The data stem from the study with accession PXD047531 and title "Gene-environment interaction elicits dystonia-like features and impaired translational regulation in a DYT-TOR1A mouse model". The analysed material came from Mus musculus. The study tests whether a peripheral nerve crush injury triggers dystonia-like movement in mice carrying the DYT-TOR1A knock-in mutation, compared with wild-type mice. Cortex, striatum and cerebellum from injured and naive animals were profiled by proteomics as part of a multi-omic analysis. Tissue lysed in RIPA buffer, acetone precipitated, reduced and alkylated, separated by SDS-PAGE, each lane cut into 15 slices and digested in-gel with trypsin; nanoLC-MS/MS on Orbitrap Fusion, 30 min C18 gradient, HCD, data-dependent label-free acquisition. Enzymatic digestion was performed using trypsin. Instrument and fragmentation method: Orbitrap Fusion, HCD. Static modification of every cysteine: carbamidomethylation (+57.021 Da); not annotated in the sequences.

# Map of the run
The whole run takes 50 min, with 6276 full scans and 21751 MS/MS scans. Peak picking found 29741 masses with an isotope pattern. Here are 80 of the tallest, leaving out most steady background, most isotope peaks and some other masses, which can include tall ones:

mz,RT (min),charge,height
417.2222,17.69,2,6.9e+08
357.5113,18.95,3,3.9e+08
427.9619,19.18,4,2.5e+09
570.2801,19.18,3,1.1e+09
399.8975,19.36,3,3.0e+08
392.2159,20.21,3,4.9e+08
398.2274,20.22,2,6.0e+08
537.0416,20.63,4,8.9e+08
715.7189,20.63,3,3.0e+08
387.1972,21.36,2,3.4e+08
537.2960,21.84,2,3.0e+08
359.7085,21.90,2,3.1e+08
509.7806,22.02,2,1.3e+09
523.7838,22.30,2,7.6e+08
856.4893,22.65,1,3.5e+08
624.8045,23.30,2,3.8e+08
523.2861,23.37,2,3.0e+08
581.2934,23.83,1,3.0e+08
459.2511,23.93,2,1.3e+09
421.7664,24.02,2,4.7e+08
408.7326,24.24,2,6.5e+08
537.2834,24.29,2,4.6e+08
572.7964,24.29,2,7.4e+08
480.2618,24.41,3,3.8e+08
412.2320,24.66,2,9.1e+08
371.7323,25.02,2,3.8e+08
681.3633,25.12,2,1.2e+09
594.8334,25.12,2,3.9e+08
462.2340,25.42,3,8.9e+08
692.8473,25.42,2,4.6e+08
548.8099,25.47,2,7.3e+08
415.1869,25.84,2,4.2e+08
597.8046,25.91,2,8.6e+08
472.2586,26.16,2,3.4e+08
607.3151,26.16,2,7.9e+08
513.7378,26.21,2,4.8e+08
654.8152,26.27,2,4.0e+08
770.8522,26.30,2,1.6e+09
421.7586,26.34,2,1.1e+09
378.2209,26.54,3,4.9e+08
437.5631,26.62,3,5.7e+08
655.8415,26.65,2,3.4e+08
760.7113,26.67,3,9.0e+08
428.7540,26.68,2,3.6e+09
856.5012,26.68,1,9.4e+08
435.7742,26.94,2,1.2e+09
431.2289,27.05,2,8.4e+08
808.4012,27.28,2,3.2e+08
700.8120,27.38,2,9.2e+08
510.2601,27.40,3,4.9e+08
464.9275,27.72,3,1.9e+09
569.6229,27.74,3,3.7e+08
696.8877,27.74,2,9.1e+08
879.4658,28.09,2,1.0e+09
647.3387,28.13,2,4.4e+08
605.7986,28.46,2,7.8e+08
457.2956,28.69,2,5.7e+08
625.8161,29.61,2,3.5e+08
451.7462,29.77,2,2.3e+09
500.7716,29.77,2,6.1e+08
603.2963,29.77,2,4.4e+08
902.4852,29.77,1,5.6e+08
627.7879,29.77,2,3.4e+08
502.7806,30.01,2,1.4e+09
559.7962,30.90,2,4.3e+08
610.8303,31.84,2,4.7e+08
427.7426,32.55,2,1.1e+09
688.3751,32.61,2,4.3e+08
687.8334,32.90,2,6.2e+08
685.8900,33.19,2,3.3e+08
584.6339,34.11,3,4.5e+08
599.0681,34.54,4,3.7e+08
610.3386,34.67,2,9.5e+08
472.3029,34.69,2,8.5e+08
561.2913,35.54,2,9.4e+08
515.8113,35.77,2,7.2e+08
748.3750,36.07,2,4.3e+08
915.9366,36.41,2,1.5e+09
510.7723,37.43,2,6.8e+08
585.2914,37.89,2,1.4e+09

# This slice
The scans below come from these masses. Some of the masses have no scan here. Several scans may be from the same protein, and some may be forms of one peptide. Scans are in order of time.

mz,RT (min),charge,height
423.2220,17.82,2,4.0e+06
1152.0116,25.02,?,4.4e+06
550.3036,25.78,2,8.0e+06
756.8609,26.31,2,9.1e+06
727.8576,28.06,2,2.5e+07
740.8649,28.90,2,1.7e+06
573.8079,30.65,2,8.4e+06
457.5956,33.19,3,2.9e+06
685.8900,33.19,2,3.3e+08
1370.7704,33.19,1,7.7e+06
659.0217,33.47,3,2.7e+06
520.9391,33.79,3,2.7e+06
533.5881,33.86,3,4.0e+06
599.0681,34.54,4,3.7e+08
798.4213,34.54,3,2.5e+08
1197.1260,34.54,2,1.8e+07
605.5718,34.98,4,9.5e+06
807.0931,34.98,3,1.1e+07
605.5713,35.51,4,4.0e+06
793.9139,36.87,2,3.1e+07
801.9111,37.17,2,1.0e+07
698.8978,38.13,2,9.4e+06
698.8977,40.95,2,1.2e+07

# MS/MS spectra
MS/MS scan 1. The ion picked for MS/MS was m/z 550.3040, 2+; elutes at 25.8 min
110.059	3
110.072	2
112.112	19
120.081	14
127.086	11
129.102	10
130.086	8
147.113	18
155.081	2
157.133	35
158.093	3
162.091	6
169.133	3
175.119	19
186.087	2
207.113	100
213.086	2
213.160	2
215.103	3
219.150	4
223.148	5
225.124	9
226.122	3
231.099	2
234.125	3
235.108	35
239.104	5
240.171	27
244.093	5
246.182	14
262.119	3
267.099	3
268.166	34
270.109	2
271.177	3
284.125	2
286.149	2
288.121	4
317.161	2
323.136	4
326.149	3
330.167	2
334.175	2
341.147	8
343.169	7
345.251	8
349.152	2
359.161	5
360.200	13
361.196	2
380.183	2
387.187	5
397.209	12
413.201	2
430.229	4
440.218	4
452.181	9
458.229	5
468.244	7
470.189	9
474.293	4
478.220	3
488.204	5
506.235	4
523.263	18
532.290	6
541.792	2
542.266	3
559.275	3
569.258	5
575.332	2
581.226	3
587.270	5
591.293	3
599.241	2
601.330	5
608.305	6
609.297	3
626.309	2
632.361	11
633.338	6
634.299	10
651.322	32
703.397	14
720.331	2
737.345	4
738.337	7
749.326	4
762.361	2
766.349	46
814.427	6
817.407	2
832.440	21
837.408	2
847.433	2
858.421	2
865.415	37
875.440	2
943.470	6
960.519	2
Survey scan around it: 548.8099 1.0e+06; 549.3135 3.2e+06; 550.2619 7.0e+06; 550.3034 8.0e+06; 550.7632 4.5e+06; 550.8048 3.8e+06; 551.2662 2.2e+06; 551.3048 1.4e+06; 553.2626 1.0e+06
Marked peaks: {"y1": 147.113, "y2": 246.182, "y3": 345.251, "y4": 474.293, "y5": 575.332, "y6": 632.361, "y7": 703.397, "y8": 832.440, "b2": 268.166, "b3": 397.209, "b4": 468.244, "b6": 626.309, "y1-H2O": 129.102, "y1-NH3": 130.086, "y8-H2O": 814.427, "y9-NH3": 943.470, "b3-NH3": 380.183, "b6-H2O": 608.305, "b6-NH3": 609.297, "b7-H2O": 737.345, "b7-NH3": 738.337, "b8-NH3": 837.408, "a1": 112.112, "a2": 240.171, "parent-NH3++": 541.792, "internal-GTE-H2O": 270.109, "internal-GTE": 288.121, "internal-TEV": 330.167, "internal-GTEV": 387.187}
Proposed sequence: [Delta:H(2)C(2)]-IQEAGTEVVK
Estimated confidence: very likely

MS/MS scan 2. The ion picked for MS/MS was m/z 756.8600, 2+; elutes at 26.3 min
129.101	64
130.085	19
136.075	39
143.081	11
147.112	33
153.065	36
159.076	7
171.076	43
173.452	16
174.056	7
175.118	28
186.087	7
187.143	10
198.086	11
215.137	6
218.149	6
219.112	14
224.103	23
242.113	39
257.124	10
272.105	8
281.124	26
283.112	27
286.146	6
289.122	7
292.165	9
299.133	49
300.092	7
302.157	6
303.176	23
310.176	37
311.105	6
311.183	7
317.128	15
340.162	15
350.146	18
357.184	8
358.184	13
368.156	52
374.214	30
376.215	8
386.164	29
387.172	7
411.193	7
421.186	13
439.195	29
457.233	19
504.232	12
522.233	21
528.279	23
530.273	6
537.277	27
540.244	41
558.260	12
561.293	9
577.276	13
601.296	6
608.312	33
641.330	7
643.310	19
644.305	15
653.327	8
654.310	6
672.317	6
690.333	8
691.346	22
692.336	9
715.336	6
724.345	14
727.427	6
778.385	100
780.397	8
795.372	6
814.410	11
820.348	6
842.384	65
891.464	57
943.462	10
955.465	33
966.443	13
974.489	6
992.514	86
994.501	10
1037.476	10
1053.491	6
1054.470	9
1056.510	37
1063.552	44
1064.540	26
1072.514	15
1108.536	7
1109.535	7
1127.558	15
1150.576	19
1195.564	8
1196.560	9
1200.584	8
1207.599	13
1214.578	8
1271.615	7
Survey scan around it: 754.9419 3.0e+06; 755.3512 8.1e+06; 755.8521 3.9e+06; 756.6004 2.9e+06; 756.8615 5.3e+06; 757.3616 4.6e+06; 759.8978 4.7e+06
Marked peaks: {"y1": 175.118, "y3": 303.176, "y4": 374.214, "y5": 537.277, "y6": 608.312, "y8": 842.384, "y9": 955.465, "y10": 1056.510, "y11": 1127.558, "y12": 1214.578, "y13": 1271.615, "b2": 171.076, "b3": 242.113, "b4": 299.133, "b5": 386.164, "y3-NH3": 286.146, "y4-NH3": 357.184, "y7-CH4SO": 691.346, "y8-CH4SO": 778.385, "y9-CH4SO": 891.464, "y10-CH4SO": 992.514, "y11-CH4SO": 1063.552, "y11-H2O": 1109.535, "y12-CH4SO": 1150.576, "y12-H2O": 1196.560, "y13-CH4SO": 1207.599, "b2-H2O": 153.065, "b3-H2O": 224.103, "b4-H2O": 281.124, "b5-H2O": 368.156, "b6-H2O": 439.195, "b7-H2O": 540.244, "b8-H2O": 653.327, "a2": 143.081, "internal-SA": 159.076, "internal-GAG": 186.087, "internal-TL-CO": 187.143, "internal-TL": 215.137, "Y immonium": 136.075}
Proposed sequence: [Acetyl]-AGAGSATLSM[Oxidation]AYAGAR
Estimated confidence: very likely

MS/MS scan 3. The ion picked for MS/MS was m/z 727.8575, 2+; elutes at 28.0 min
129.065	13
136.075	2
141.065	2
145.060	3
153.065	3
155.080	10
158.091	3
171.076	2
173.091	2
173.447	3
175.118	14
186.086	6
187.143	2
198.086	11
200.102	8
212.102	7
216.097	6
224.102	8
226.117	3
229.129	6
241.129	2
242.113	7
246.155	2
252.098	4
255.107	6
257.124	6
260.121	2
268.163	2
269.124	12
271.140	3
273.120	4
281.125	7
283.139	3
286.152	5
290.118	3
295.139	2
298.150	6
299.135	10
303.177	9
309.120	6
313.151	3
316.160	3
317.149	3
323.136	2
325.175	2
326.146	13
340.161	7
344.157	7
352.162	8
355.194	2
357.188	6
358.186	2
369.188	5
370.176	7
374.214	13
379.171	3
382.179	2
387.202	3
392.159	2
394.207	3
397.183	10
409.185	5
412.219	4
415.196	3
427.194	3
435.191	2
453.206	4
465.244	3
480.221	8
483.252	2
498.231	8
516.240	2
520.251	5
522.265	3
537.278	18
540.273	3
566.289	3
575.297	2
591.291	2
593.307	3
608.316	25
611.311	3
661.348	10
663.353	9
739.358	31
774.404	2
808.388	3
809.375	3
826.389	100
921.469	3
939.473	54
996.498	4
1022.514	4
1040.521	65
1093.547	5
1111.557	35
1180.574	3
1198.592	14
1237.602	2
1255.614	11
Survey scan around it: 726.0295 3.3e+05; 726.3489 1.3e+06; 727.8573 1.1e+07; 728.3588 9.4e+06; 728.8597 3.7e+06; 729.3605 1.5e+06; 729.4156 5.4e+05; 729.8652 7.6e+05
Compared with scan 2, the neutral mass is about 58.01 Da lighter. Recurring here: scan 2's y1, y3, y4, y5 and y6.
Marked peaks: {"y1": 175.118, "y2": 246.155, "y3": 303.177, "y4": 374.214, "y5": 537.278, "y6": 608.316, "y7": 739.358, "y8": 826.389, "y9": 939.473, "y10": 1040.521, "y11": 1111.557, "y12": 1198.592, "y13": 1255.614, "b2": 129.065, "b3": 200.102, "b4": 257.124, "b5": 344.157, "b6": 415.196, "b7": 516.240, "y1-NH3": 158.091, "y2-NH3": 229.129, "y3-NH3": 286.152, "y4-NH3": 357.188, "y5-NH3": 520.251, "y6-NH3": 591.291, "y8-H2O": 808.388, "y9-H2O": 921.469, "y10-H2O": 1022.514, "y11-H2O": 1093.547, "y12-H2O": 1180.574, "y13-H2O": 1237.602, "b5-H2O": 326.146, "b6-H2O": 397.183, "b7-H2O": 498.231, "b8-H2O": 611.311, "a5": 316.160, "internal-GS": 145.060, "internal-AT-H2O": 155.080, "internal-AT": 173.091, "internal-GAG": 186.086, "internal-AGS-H2O": 198.086, "internal-AGS": 216.097, "internal-GAGS": 273.120, "internal-SMA": 290.118, "Y immonium": 136.075}
Proposed sequence: AGAGSATLSMAYAGAR
Estimated confidence: near certain

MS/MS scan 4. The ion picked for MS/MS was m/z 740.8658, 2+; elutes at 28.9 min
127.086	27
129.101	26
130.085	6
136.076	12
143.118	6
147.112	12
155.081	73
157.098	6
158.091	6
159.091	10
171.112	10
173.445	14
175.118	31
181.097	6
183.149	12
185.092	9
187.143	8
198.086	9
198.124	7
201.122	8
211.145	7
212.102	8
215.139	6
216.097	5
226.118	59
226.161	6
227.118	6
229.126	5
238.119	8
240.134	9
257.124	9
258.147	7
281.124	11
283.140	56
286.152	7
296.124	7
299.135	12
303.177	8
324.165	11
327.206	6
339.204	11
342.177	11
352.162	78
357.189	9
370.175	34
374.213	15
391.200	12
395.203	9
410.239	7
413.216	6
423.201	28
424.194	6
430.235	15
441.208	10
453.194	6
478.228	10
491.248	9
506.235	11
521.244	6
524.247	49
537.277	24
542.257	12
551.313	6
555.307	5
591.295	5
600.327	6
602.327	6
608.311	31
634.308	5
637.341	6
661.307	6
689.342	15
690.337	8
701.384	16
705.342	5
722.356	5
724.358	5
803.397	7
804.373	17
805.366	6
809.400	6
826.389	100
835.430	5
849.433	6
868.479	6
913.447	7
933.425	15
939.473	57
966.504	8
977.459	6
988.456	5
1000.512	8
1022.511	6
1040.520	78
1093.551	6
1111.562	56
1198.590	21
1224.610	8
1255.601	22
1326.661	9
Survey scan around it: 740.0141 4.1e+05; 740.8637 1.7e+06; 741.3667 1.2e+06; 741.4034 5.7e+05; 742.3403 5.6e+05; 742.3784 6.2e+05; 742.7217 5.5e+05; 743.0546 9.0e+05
Against scan 3, this peptide measures about 26.02 Da heavier. Recurring here: scan 3's y5, y6, y8, y9, y10, y11, y12 and y13. Shifted by that mass: that scan's b2 to 155.081, b3 to 226.118, b4 to 283.140, b5 to 370.175, b6 to 441.208.
Marked peaks: {"y1": 175.118, "y3": 303.177, "y4": 374.213, "y5": 537.277, "y6": 608.311, "y8": 826.389, "y9": 939.473, "y10": 1040.520, "y11": 1111.562, "y12": 1198.590, "y13": 1255.601, "b2": 155.081, "b3": 226.118, "b4": 283.140, "b5": 370.175, "b6": 441.208, "b7": 542.257, "y1-NH3": 158.091, "y2-NH3": 229.126, "y3-NH3": 286.152, "y4-NH3": 357.189, "y6-NH3": 591.295, "y10-H2O": 1022.511, "y11-H2O": 1093.551, "b5-H2O": 352.162, "b6-H2O": 423.201, "b7-H2O": 524.247, "b9-H2O": 724.358, "a2": 127.086, "a3": 198.124, "a5": 342.177, "a6": 413.216, "internal-TL-CO": 187.143, "internal-AGS-H2O": 198.086, "internal-LS": 201.122, "internal-TL": 215.139, "internal-AGS": 216.097, "Y immonium": 136.076}
Proposed sequence: [Delta:H(2)C(2)]-AGAGSATLSMAYAGAR
Estimated confidence: very likely

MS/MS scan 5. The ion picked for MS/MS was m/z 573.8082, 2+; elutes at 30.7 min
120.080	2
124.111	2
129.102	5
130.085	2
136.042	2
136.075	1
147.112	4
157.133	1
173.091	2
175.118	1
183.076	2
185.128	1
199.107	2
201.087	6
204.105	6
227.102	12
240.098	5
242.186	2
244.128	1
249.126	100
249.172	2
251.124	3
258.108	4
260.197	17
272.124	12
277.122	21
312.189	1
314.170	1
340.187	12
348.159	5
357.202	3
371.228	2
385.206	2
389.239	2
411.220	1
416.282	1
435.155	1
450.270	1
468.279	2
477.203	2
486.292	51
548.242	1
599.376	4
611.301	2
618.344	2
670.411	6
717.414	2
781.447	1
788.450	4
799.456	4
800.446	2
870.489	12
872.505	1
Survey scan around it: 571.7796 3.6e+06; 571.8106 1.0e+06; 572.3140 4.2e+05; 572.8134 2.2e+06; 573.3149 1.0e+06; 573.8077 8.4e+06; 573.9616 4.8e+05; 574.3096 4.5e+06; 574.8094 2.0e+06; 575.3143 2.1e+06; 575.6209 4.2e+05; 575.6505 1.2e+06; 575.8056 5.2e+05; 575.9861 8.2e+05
Marked peaks: {"y1": 147.112, "y2": 260.197, "y3": 389.239, "y4": 486.292, "y5": 599.376, "y6": 670.411, "y7": 799.456, "y8": 870.489, "b2": 277.122, "b3": 348.159, "b4": 477.203, "b5": 548.242, "y1-H2O": 129.102, "y1-NH3": 130.085, "y2-H2O": 242.186, "y3-H2O": 371.228, "y4-H2O": 468.279, "y7-H2O": 781.447, "a1": 136.042, "a2": 249.126, "internal-IA-CO": 157.133, "internal-AE-CO": 173.091, "internal-AE-H2O": 183.076, "internal-IA": 185.128, "internal-PE-CO": 199.107, "internal-AE": 201.087, "internal-PE": 227.102, "internal-AEA": 272.124, "internal-IAE": 314.170, "internal-IPE": 340.187, "internal-IAEA": 385.206}
Proposed sequence: M[Dioxidation]IAEAIPELK
Estimated confidence: very likely

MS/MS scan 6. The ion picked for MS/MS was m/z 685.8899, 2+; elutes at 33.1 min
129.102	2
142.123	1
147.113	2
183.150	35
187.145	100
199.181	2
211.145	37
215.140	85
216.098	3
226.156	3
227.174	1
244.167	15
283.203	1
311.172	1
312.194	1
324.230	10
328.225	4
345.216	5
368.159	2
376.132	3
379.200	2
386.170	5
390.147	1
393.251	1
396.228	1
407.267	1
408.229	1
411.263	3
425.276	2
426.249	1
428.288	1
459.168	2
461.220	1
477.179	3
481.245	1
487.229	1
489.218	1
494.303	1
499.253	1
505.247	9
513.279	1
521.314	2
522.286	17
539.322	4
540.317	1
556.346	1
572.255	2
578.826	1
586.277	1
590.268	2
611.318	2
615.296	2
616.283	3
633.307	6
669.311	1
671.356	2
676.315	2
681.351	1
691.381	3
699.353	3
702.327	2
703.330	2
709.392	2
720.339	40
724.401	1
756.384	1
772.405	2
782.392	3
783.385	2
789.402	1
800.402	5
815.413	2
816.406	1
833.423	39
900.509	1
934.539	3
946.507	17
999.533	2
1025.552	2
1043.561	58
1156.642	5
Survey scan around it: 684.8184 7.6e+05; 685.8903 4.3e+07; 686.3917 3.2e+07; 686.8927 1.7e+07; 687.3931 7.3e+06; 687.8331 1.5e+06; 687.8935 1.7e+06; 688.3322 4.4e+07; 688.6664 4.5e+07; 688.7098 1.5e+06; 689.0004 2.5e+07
Marked peaks: {"y1": 147.113, "y2": 244.167, "y3": 345.216, "y4": 505.247, "y5": 633.307, "y6": 720.339, "y7": 833.423, "y8": 946.507, "y9": 1043.561, "y9++": 522.286, "y10": 1156.642, "y10++": 578.826, "b2": 215.140, "b3": 328.225, "b4": 425.276, "y1-H2O": 129.102, "y2-H2O": 226.156, "y5-H2O": 615.296, "y5-NH3": 616.283, "y6-H2O": 702.327, "y7-H2O": 815.413, "y9-H2O": 1025.552, "y9-H2O++": 513.279, "b4-H2O": 407.267, "a2": 187.145, "internal-IP-CO": 183.150, "internal-IP": 211.145, "internal-SQ": 216.098, "internal-IIP": 324.230, "internal-SQC": 376.132, "internal-QCT": 390.147, "internal-PLIS": 411.263, "internal-SQCT": 477.179, "internal-ISQC": 489.218, "internal-PLISQ": 539.322, "internal-PLISQC": 699.353}
Proposed sequence: TIIPLISQCTPK
Estimated confidence: near certain

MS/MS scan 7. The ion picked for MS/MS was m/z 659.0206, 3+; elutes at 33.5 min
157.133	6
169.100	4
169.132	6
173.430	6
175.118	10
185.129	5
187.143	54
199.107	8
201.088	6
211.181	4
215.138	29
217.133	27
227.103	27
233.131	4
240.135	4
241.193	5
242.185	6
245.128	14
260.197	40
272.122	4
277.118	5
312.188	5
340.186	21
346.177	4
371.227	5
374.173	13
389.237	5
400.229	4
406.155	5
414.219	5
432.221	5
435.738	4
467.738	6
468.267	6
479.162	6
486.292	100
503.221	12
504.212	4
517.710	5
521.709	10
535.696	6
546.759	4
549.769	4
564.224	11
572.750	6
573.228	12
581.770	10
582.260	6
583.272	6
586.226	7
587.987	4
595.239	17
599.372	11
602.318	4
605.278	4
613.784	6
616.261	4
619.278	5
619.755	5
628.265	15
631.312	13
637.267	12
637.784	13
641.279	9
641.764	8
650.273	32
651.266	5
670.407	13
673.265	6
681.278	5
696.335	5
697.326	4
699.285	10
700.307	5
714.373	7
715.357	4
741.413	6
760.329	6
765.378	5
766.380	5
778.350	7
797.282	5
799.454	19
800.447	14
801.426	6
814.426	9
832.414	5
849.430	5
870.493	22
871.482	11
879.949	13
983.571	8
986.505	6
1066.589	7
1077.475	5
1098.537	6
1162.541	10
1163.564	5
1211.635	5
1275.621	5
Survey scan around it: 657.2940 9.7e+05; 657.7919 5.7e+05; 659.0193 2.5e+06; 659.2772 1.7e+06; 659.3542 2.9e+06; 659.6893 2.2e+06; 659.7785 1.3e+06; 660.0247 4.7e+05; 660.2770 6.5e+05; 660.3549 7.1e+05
Relative to scan 5, the neutral mass is about 828.44 Da heavier. Shared peaks include that scan's y2, y3, y4, y5, y6, y7 and y8.
Marked peaks: {"y2": 260.197, "y3": 389.237, "y4": 486.292, "y5": 599.372, "y6": 670.407, "y7": 799.454, "y7++": 400.229, "y8": 870.493, "y9": 983.571, "y14++": 832.414, "b2": 215.138, "b3": 312.188, "y2-H2O": 242.185, "y3-H2O": 371.227, "b7-H2O++": 414.219, "b15-H2O++": 849.430, "a2": 187.143, "internal-AEA": 272.122, "internal-IPE": 340.186, "internal-FEE": 406.155}
Proposed sequence: ITPFEEKM[Oxidation]IAEAIPELK
Estimated confidence: near certain

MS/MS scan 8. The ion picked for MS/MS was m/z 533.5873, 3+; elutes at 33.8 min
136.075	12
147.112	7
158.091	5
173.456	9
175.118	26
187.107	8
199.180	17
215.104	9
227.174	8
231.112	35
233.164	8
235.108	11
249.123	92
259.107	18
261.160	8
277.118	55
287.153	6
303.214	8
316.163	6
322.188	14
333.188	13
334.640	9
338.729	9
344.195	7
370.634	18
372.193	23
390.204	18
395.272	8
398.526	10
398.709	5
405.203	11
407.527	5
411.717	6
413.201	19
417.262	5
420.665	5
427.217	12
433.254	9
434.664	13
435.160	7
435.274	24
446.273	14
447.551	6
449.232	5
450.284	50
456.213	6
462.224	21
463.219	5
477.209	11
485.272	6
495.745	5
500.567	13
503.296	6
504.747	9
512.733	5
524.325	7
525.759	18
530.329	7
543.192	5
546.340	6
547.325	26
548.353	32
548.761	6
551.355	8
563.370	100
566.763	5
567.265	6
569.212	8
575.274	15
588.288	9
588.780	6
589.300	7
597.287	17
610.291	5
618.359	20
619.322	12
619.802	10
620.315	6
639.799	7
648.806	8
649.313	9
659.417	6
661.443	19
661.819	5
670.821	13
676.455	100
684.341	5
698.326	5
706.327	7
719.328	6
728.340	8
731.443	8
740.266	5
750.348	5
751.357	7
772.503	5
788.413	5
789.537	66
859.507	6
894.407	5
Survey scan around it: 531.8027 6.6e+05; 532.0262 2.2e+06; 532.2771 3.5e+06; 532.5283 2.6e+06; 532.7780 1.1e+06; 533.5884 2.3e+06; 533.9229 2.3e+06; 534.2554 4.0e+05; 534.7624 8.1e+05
Marked peaks: {"y1": 175.118, "y3": 333.188, "y4": 446.273, "y5": 547.325, "y6": 618.359, "y7": 731.443, "y8": 859.507, "y11+++": 413.201, "y12+++": 462.224, "y13++": 750.348, "y13+++": 500.567, "b2": 215.104, "b6": 740.266, "y1-NH3": 158.091, "y3-NH3": 316.163, "y11-H2O++": 610.291, "a2": 187.107}
Proposed sequence: VDFPQDQLATLTGR with a calcium ion in place of two protons (+37.947 Da) (unlocalised)
Estimated confidence: toss-up

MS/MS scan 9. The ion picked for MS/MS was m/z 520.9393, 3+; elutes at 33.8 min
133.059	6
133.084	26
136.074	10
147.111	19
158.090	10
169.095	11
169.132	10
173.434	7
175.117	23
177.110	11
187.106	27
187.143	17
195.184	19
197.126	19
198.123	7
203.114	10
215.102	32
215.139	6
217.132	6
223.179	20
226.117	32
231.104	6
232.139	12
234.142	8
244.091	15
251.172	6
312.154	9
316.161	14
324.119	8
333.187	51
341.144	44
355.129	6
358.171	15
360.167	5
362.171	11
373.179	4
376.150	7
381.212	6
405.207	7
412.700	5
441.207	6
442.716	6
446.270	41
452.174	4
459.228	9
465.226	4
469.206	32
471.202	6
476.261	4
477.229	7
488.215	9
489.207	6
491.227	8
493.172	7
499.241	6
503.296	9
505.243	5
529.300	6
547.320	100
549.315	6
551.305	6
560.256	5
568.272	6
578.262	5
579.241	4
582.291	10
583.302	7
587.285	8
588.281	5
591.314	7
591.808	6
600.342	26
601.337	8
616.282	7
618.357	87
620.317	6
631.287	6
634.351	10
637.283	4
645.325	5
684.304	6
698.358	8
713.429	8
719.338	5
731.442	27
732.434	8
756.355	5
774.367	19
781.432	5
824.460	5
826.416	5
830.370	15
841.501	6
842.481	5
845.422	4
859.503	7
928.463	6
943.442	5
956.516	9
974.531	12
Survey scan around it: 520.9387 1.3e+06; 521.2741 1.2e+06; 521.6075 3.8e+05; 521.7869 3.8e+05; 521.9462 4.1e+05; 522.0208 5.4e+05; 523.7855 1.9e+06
Marked peaks: {"y1": 175.117, "y2": 232.139, "y3": 333.187, "y4": 446.270, "y5": 547.320, "y6": 618.357, "y7": 731.442, "y8": 859.503, "y9": 974.531, "b2": 215.102, "b3": 362.171, "b4": 459.228, "b5": 587.285, "b7": 830.370, "b8": 943.442, "y1-NH3": 158.090, "y3-NH3": 316.161, "y5-H2O": 529.300, "y6-H2O": 600.342, "y6-NH3": 601.337, "y7-H2O": 713.429, "y8-H2O": 841.501, "y8-NH3": 842.481, "y9-H2O": 956.516, "y11-H2O++": 591.314, "y11-NH3++": 591.808, "b4-H2O": 441.207, "b6-H2O": 684.304, "a2": 187.106, "internal-TL-CO": 187.143, "internal-TL-H2O": 197.126, "internal-PQ-CO": 198.123, "internal-TL": 215.139, "internal-PQ": 226.117, "internal-QD": 244.091, "internal-PQD": 341.144, "internal-PQDQ": 469.206, "internal-DFPQ": 488.215, "internal-PQDQL": 582.291}
Proposed sequence: VDFPQDQLATLTGR
Estimated confidence: near certain

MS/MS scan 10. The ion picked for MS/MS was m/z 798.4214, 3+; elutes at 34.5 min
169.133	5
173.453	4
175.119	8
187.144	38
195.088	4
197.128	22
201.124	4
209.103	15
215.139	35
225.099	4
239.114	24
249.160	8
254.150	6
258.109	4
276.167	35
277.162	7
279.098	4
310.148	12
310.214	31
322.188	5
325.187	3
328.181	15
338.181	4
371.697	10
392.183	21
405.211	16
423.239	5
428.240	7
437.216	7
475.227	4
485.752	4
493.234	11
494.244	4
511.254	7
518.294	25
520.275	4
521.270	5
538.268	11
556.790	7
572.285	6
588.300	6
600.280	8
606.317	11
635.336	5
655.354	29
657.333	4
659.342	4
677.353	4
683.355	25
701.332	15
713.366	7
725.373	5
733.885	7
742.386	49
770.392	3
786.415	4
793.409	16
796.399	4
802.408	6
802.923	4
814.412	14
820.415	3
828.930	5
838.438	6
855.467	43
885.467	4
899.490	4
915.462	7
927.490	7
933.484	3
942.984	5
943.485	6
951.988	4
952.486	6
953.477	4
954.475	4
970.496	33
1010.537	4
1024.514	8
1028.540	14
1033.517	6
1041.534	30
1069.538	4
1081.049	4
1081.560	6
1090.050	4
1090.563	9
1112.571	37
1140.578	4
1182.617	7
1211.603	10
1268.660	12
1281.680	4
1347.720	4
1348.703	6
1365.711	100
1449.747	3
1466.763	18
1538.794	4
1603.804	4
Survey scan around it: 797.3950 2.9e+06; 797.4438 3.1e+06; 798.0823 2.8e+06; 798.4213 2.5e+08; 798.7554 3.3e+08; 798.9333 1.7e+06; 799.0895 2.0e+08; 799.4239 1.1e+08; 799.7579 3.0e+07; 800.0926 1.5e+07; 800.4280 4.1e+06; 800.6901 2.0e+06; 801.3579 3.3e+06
Marked peaks: {"y1": 175.119, "y2": 276.167, "y3": 405.211, "y4": 518.294, "y5": 655.354, "y5++": 328.181, "y6": 742.386, "y6++": 371.697, "y7": 855.467, "y7++": 428.240, "y8": 970.496, "y8++": 485.752, "y9": 1041.534, "y9++": 521.270, "y10": 1112.571, "y10++": 556.790, "y12": 1268.660, "y13": 1365.711, "y13++": 683.355, "y14": 1466.763, "y14++": 733.885, "y15": 1603.804, "y15++": 802.408, "y18++": 951.988, "y19++": 1033.517, "y20++": 1090.050, "y21++": 1140.578, "b2": 215.139, "b5": 606.317, "b8": 927.490, "b9": 1028.540, "b11": 1182.617, "b12": 1281.680, "b15": 1538.794, "y7-NH3": 838.438, "y8-H2O": 952.486, "y8-NH3": 953.477, "y9-NH3": 1024.514, "y13-H2O": 1347.720, "y13-NH3": 1348.703, "y14-NH3": 1449.747, "y14-NH3++": 725.373, "y15-H2O++": 793.409, "y16-H2O++": 828.930, "y17-H2O++": 885.467, "y18-H2O++": 942.984, "y18-NH3++": 943.485, "y20-H2O++": 1081.049, "y20-NH3++": 1081.560, "b2-H2O": 197.128, "b3-H2O": 310.214, "b5-H2O": 588.300, "b9-H2O": 1010.537, "a2": 187.144, "internal-LS": 201.124, "internal-AH": 209.103, "internal-SH": 225.099, "internal-HT": 239.114, "internal-PGV": 254.150, "internal-AAD": 258.109, "internal-YD": 279.098, "internal-IAH": 322.188, "internal-PGVA": 325.187, "internal-LSH": 338.181, "internal-LYD": 392.183, "internal-IAHT": 423.239, "internal-DIAH": 437.216, "internal-PGVAAD": 511.254, "y8-NH3 iso1": 954.475}
Proposed sequence: LTLYDIAHTPGVAADLSHIETR
Estimated confidence: near certain

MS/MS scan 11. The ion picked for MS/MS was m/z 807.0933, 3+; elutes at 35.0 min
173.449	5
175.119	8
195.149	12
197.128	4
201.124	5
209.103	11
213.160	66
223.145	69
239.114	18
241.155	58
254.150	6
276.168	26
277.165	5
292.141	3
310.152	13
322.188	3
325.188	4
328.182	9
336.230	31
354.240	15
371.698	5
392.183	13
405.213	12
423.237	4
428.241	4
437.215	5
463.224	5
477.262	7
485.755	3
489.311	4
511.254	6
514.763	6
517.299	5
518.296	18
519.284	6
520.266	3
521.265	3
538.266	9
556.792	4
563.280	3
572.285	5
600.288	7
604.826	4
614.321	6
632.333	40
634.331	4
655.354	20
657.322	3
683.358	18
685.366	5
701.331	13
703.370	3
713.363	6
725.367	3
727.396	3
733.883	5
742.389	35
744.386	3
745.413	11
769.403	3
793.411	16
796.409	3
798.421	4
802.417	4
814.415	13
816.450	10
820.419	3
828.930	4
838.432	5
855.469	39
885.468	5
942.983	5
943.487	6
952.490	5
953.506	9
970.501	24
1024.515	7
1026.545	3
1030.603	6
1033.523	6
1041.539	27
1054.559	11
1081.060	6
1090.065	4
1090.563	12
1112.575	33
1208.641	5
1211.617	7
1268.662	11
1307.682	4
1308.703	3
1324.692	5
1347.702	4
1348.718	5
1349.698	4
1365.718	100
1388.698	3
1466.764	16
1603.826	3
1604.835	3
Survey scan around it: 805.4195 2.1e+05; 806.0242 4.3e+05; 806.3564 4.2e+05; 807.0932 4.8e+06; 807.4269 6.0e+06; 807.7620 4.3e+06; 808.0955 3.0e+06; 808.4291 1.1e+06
Compared with scan 10, this peptide measures about 26.02 Da heavier. Shared peaks include that scan's y13, y13++, y14, y14++, y15, y15++, y19++ and y20++. Shifted by that mass: that scan's b2 to 241.155, b5 to 632.333, b8 to 953.506, b9 to 1054.559, b11 to 1208.641.
Marked peaks: {"y1": 175.119, "y2": 276.168, "y3": 405.213, "y4": 518.296, "y5": 655.354, "y5++": 328.182, "y6": 742.389, "y6++": 371.698, "y7": 855.469, "y7++": 428.241, "y8": 970.501, "y8++": 485.755, "y9": 1041.539, "y9++": 521.265, "y10": 1112.575, "y10++": 556.792, "y12": 1268.662, "y13": 1365.718, "y13++": 683.358, "y14": 1466.764, "y14++": 733.883, "y15": 1603.826, "y15++": 802.417, "y19++": 1033.523, "y20++": 1090.065, "b2": 241.155, "b3": 354.240, "b4": 517.299, "b5": 632.333, "b6": 745.413, "b7": 816.450, "b8": 953.506, "b8++": 477.262, "b9": 1054.559, "b11": 1208.641, "b11++": 604.826, "y6-NH3": 725.367, "y8-H2O": 952.490, "y9-NH3": 1024.515, "y13-H2O": 1347.702, "y15-H2O++": 793.411, "y16-H2O++": 828.930, "y17-H2O++": 885.468, "y18-H2O++": 942.983, "y18-NH3++": 943.487, "y20-H2O++": 1081.060, "b2-H2O": 223.145, "b3-H2O": 336.230, "b5-H2O": 614.321, "b6-H2O": 727.396, "a2": 213.160, "a4": 489.311, "internal-LS": 201.124, "internal-AH": 209.103, "internal-HT": 239.114, "internal-PGV": 254.150, "internal-AHT-H2O": 292.141, "internal-AHT": 310.152, "internal-IAH": 322.188, "internal-PGVA": 325.188, "internal-LYD": 392.183, "internal-IAHT": 423.237, "internal-DIAH": 437.215, "internal-PGVAAD": 511.254, "y15 iso1": 1604.835}
Proposed sequence: [Delta:H(2)C(2)]-LTLYDIAHTPGVAADLSHIETR
Estimated confidence: very likely

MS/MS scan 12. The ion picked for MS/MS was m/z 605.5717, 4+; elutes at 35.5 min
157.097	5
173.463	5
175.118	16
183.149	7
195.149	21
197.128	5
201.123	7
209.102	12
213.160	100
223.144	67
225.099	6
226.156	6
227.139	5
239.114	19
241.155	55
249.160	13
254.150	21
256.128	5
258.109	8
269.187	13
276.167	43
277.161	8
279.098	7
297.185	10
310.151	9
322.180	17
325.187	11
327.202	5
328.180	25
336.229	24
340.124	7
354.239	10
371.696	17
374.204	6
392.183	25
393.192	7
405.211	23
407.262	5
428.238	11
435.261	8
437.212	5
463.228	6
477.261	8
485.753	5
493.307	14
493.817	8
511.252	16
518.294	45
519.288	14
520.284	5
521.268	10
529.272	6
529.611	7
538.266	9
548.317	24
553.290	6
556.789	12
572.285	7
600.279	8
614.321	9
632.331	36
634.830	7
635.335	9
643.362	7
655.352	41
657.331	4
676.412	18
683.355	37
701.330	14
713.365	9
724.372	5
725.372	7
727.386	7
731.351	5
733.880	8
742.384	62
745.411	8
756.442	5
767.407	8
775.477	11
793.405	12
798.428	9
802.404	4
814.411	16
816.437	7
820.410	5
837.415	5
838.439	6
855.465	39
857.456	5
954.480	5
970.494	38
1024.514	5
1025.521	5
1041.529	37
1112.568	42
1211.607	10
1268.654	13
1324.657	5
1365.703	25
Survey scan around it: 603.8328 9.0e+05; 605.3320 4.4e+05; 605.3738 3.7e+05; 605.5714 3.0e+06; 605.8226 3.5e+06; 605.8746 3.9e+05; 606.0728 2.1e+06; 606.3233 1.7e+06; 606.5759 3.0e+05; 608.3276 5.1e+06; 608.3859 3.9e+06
Same neutral mass as scan 11, in a different charge state. Shared peaks include that scan's y9++, y10, y10++, y12, y13, y13++, y14++ and y15++.
Marked peaks: {"y1": 175.118, "y2": 276.167, "y3": 405.211, "y4": 518.294, "y5": 655.352, "y5++": 328.180, "y6": 742.384, "y6++": 371.696, "y7": 855.465, "y7++": 428.238, "y8": 970.494, "y8++": 485.753, "y9": 1041.529, "y9++": 521.268, "y10": 1112.568, "y10++": 556.789, "y12": 1268.654, "y12++": 634.830, "y13": 1365.703, "y13++": 683.355, "y14++": 733.880, "y15++": 802.404, "b2": 241.155, "b3": 354.239, "b5": 632.331, "b6": 745.411, "b7": 816.437, "b8++": 477.261, "y6-H2O": 724.372, "y7-NH3": 838.439, "y9-NH3": 1024.514, "y15-H2O++": 793.405, "b2-H2O": 223.144, "b3-H2O": 336.229, "b5-H2O": 614.321, "b7-H2O": 798.428, "a2": 213.160, "internal-GV": 157.097, "internal-LS": 201.123, "internal-AH": 209.102, "internal-SH": 225.099, "internal-HT": 239.114, "internal-PGV": 254.150, "internal-TPG": 256.128, "internal-AAD": 258.109, "internal-YD": 279.098, "internal-AHT": 310.151, "internal-PGVA": 325.187, "internal-LYD": 392.183, "internal-DIAH": 437.212, "internal-PGVAAD": 511.252, "y12++ iso1": 635.335, "y9-NH3 iso1": 1025.521}
Proposed sequence: [Delta:H(2)C(2)]-LTLYDIAHTPGVAADLSHIETR
Estimated confidence: very likely

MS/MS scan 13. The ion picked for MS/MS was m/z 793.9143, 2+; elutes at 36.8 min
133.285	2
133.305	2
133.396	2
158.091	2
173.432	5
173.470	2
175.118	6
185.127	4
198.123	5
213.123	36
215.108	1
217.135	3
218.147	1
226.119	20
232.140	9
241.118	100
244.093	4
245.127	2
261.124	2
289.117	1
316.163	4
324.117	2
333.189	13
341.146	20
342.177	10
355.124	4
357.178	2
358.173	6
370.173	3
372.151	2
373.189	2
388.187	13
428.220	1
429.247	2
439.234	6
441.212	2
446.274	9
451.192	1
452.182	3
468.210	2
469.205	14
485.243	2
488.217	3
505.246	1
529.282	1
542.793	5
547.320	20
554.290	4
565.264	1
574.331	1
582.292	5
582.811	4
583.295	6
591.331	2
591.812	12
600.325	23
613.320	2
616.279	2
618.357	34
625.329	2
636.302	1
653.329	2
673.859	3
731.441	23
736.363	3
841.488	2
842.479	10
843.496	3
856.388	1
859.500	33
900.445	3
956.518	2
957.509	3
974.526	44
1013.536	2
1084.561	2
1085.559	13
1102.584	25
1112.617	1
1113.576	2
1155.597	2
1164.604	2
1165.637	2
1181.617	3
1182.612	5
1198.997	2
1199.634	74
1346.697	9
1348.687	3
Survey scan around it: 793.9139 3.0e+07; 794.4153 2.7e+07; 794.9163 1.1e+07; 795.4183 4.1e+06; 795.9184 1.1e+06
Against scan 9, this peptide measures about 26.02 Da heavier. Recurring here: scan 9's y2, y3, y4, y5, y6, y7, y8 and y9. Shifted by that mass: scan 9's b2 to 241.118, b3 to 388.187, b4 to 485.243, b7 to 856.388.
Marked peaks: {"y1": 175.118, "y2": 232.140, "y3": 333.189, "y4": 446.274, "y5": 547.320, "y6": 618.357, "y7": 731.441, "y8": 859.500, "y9": 974.526, "y10": 1102.584, "y11": 1199.634, "y11++": 600.325, "y12": 1346.697, "y12++": 673.859, "b2": 241.118, "b3": 388.187, "b4": 485.243, "b7": 856.388, "y1-NH3": 158.091, "y3-NH3": 316.163, "y4-NH3": 429.247, "y8-H2O": 841.488, "y8-NH3": 842.479, "y9-H2O": 956.518, "y9-NH3": 957.509, "y10-NH3": 1085.559, "y10-H2O++": 542.793, "y11-H2O": 1181.617, "y11-NH3": 1182.612, "y11-NH3++": 591.812, "b3-H2O": 370.173, "a2": 213.123, "internal-LA": 185.127, "internal-PQ-CO": 198.123, "internal-FP-CO": 217.135, "internal-PQ": 226.119, "internal-QD": 244.093, "internal-FP": 245.127, "internal-PQD": 341.146, "internal-DQL": 357.178, "internal-QDQ": 372.151, "internal-FPQ": 373.189, "internal-PQDQ": 469.205, "internal-DFPQ": 488.217, "internal-PQDQL": 582.292, "internal-PQDQLA": 653.329}
Proposed sequence: [Delta:H(2)C(2)]-VDFPQDQLATLTGR
Estimated confidence: very likely

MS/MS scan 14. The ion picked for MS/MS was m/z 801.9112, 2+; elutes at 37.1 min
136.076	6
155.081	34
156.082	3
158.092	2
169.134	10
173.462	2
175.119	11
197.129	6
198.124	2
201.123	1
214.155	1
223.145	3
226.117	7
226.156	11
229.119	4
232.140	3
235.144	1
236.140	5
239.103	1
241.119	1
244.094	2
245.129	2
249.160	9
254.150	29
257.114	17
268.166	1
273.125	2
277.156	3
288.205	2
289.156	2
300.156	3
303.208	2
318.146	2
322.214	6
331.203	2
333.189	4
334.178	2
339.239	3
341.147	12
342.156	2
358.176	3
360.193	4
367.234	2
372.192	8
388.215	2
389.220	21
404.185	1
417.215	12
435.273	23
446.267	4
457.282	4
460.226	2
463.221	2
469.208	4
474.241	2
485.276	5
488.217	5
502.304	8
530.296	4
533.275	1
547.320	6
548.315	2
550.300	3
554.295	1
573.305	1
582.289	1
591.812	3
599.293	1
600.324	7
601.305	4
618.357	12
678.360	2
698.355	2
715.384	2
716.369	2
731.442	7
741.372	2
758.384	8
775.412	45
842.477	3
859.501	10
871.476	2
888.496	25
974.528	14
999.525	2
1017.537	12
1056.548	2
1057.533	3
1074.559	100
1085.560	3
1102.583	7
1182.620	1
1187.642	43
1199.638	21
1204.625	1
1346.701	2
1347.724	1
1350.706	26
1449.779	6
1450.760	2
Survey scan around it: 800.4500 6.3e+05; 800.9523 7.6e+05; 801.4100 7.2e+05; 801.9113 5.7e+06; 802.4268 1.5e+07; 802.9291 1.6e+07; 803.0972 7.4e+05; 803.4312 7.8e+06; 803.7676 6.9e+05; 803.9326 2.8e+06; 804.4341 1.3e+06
Against scan 9, this peptide measures about 42.01 Da heavier. Recurring here: scan 9's y1, y2, y3, y5, y6, y7, y8 and y9. Moved by the same mass: that scan's b2 to 257.114, b3 to 404.185.
Marked peaks: {"y1": 175.119, "y2": 232.140, "y3": 333.189, "y5": 547.320, "y6": 618.357, "y7": 731.442, "y8": 859.501, "y9": 974.528, "y10": 1102.583, "y11": 1199.638, "y11++": 600.324, "y12": 1346.701, "b2": 257.114, "b3": 404.185, "y1-NH3": 158.092, "y5-NH3": 530.296, "y8-NH3": 842.477, "y10-NH3": 1085.560, "y11-NH3": 1182.620, "y11-NH3++": 591.812, "b2-H2O": 239.103, "a2": 229.119, "internal-PQD": 341.147, "internal-PQDQ": 469.208, "internal-DFPQ": 488.217, "internal-PQDQL": 582.289}
Proposed sequence: [Acetyl]-VDFPQDQLATLTGR
Estimated confidence: very likely

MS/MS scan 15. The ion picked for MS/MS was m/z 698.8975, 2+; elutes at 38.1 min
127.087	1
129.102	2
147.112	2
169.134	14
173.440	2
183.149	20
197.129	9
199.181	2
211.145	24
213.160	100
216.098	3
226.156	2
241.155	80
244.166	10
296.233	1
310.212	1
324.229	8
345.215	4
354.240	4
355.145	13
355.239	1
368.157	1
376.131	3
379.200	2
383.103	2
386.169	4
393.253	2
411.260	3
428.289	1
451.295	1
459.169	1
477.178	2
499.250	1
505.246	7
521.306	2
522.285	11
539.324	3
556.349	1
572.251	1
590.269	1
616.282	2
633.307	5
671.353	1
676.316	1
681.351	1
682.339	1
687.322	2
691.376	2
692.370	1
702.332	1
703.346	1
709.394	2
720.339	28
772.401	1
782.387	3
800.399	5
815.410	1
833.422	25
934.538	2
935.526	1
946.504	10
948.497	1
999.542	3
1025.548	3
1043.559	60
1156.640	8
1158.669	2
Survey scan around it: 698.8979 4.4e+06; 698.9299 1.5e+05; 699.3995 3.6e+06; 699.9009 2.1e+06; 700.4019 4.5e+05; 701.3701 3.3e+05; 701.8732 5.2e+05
Compared with scan 6, this peptide measures about 26.02 Da heavier. Shared peaks include scan 6's y4, y5, y6, y7, y8, y9, y9++ and y10. Moved by the same mass: scan 6's b2 to 241.155, b3 to 354.240, b4 to 451.295.
Marked peaks: {"y1": 147.112, "y2": 244.166, "y3": 345.215, "y4": 505.246, "y5": 633.307, "y6": 720.339, "y7": 833.422, "y8": 946.504, "y9": 1043.559, "y9++": 522.285, "y10": 1156.640, "b2": 241.155, "b3": 354.240, "b4": 451.295, "y1-H2O": 129.102, "y2-H2O": 226.156, "y5-NH3": 616.282, "y6-H2O": 702.332, "y7-H2O": 815.410, "y9-H2O": 1025.548, "a2": 213.160, "internal-IP-CO": 183.149, "internal-IP": 211.145, "internal-SQ": 216.098, "internal-IIP": 324.229, "internal-SQC": 376.131, "internal-PLIS": 411.260, "internal-SQCT": 477.178, "internal-PLISQ": 539.324}
Proposed sequence: [Delta:H(2)C(2)]-TIIPLISQCTPK
Estimated confidence: very likely

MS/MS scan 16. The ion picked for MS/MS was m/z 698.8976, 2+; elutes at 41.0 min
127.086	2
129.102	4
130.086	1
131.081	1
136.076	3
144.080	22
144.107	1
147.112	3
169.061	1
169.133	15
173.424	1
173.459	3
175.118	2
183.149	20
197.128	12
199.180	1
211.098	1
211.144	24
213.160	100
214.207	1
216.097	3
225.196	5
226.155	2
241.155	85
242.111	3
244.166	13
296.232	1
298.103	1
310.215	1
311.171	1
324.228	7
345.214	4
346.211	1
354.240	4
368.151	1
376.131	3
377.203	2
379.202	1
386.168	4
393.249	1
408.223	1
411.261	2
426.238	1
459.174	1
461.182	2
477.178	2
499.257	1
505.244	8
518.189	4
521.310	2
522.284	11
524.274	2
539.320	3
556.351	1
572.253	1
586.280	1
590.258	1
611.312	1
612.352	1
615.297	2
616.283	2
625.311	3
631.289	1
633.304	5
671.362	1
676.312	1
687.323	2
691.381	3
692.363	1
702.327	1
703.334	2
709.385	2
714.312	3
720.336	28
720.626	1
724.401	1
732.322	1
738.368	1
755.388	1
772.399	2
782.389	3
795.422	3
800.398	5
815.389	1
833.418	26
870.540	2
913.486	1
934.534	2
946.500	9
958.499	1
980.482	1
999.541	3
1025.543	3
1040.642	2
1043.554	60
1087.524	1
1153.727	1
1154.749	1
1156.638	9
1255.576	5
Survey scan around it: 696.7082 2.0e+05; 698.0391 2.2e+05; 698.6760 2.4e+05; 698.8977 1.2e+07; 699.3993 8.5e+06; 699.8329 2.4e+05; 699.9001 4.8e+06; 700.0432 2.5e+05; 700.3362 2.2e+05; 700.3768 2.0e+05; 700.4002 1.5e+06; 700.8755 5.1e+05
Same precursor as scan 15, but 3 min later. Shared peaks include scan 15's y4, y5, y6, y7, y8, y9, y9++ and y10.
Marked peaks: {"y1": 147.112, "y2": 244.166, "y3": 345.214, "y4": 505.244, "y5": 633.304, "y6": 720.336, "y7": 833.418, "y8": 946.500, "y9": 1043.554, "y9++": 522.284, "y10": 1156.638, "b2": 241.155, "b3": 354.240, "y1-H2O": 129.102, "y1-NH3": 130.086, "y2-H2O": 226.155, "y5-H2O": 615.297, "y5-NH3": 616.283, "y6-H2O": 702.327, "y9-H2O": 1025.543, "a2": 213.160, "internal-IP-CO": 183.149, "internal-IP": 211.144, "internal-SQ": 216.097, "internal-IIP": 324.228, "internal-SQC": 376.131, "internal-PLIS": 411.261, "internal-SQCT": 477.178, "internal-PLISQ": 539.320}
Proposed sequence: [Delta:H(2)C(2)]-TIIPLISQCTPK
Estimated confidence: very likely

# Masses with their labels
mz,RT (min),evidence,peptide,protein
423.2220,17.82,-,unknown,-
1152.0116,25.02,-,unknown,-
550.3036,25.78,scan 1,[Delta:H(2)C(2)]-IQEAGTEVVK,Mdh2
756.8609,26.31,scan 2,[Acetyl]-AGAGSATLSM[Oxidation]AYAGAR,Mdh2
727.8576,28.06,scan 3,AGAGSATLSMAYAGAR,Mdh2
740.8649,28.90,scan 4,[Delta:H(2)C(2)]-AGAGSATLSMAYAGAR,Mdh2
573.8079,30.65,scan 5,M[Dioxidation]IAEAIPELK,Mdh2
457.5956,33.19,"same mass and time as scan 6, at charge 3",TIIPLISQCTPK,Mdh2
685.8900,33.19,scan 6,TIIPLISQCTPK,Mdh2
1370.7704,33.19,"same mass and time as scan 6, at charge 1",TIIPLISQCTPK,Mdh2
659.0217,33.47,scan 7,ITPFEEKM[Oxidation]IAEAIPELK,Mdh2
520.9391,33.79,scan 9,VDFPQDQLATLTGR,Mdh2
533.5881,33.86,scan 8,VDFPQDQLATLTGR + a calcium ion in place of two protons (+37.947 Da) (site open) (only a guess),"Mdh2, if the peptide is right"
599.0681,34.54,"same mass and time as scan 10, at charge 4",LTLYDIAHTPGVAADLSHIETR,Mdh2
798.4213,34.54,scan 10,LTLYDIAHTPGVAADLSHIETR,Mdh2
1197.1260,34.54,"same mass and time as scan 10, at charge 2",LTLYDIAHTPGVAADLSHIETR,Mdh2
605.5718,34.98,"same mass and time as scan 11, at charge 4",[Delta:H(2)C(2)]-LTLYDIAHTPGVAADLSHIETR,Mdh2
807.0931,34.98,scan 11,[Delta:H(2)C(2)]-LTLYDIAHTPGVAADLSHIETR,Mdh2
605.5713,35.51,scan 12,[Delta:H(2)C(2)]-LTLYDIAHTPGVAADLSHIETR,Mdh2
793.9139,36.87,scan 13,[Delta:H(2)C(2)]-VDFPQDQLATLTGR,Mdh2
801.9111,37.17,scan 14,[Acetyl]-VDFPQDQLATLTGR,Mdh2
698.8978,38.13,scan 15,[Delta:H(2)C(2)]-TIIPLISQCTPK,Mdh2
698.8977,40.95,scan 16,[Delta:H(2)C(2)]-TIIPLISQCTPK,Mdh2

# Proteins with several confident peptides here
- Scans 1, 2, 3, 4, 5, 6, 7, 9, 10, 11, 12, 13, 14, 15 and 16: 7 peptides of Malate dehydrogenase, mitochondrial (Mdh2, P08249). These scans cover residues 53-74, 204-239, 242-257 and 308-324 of its 338 residues. Scan 8 may belong here too.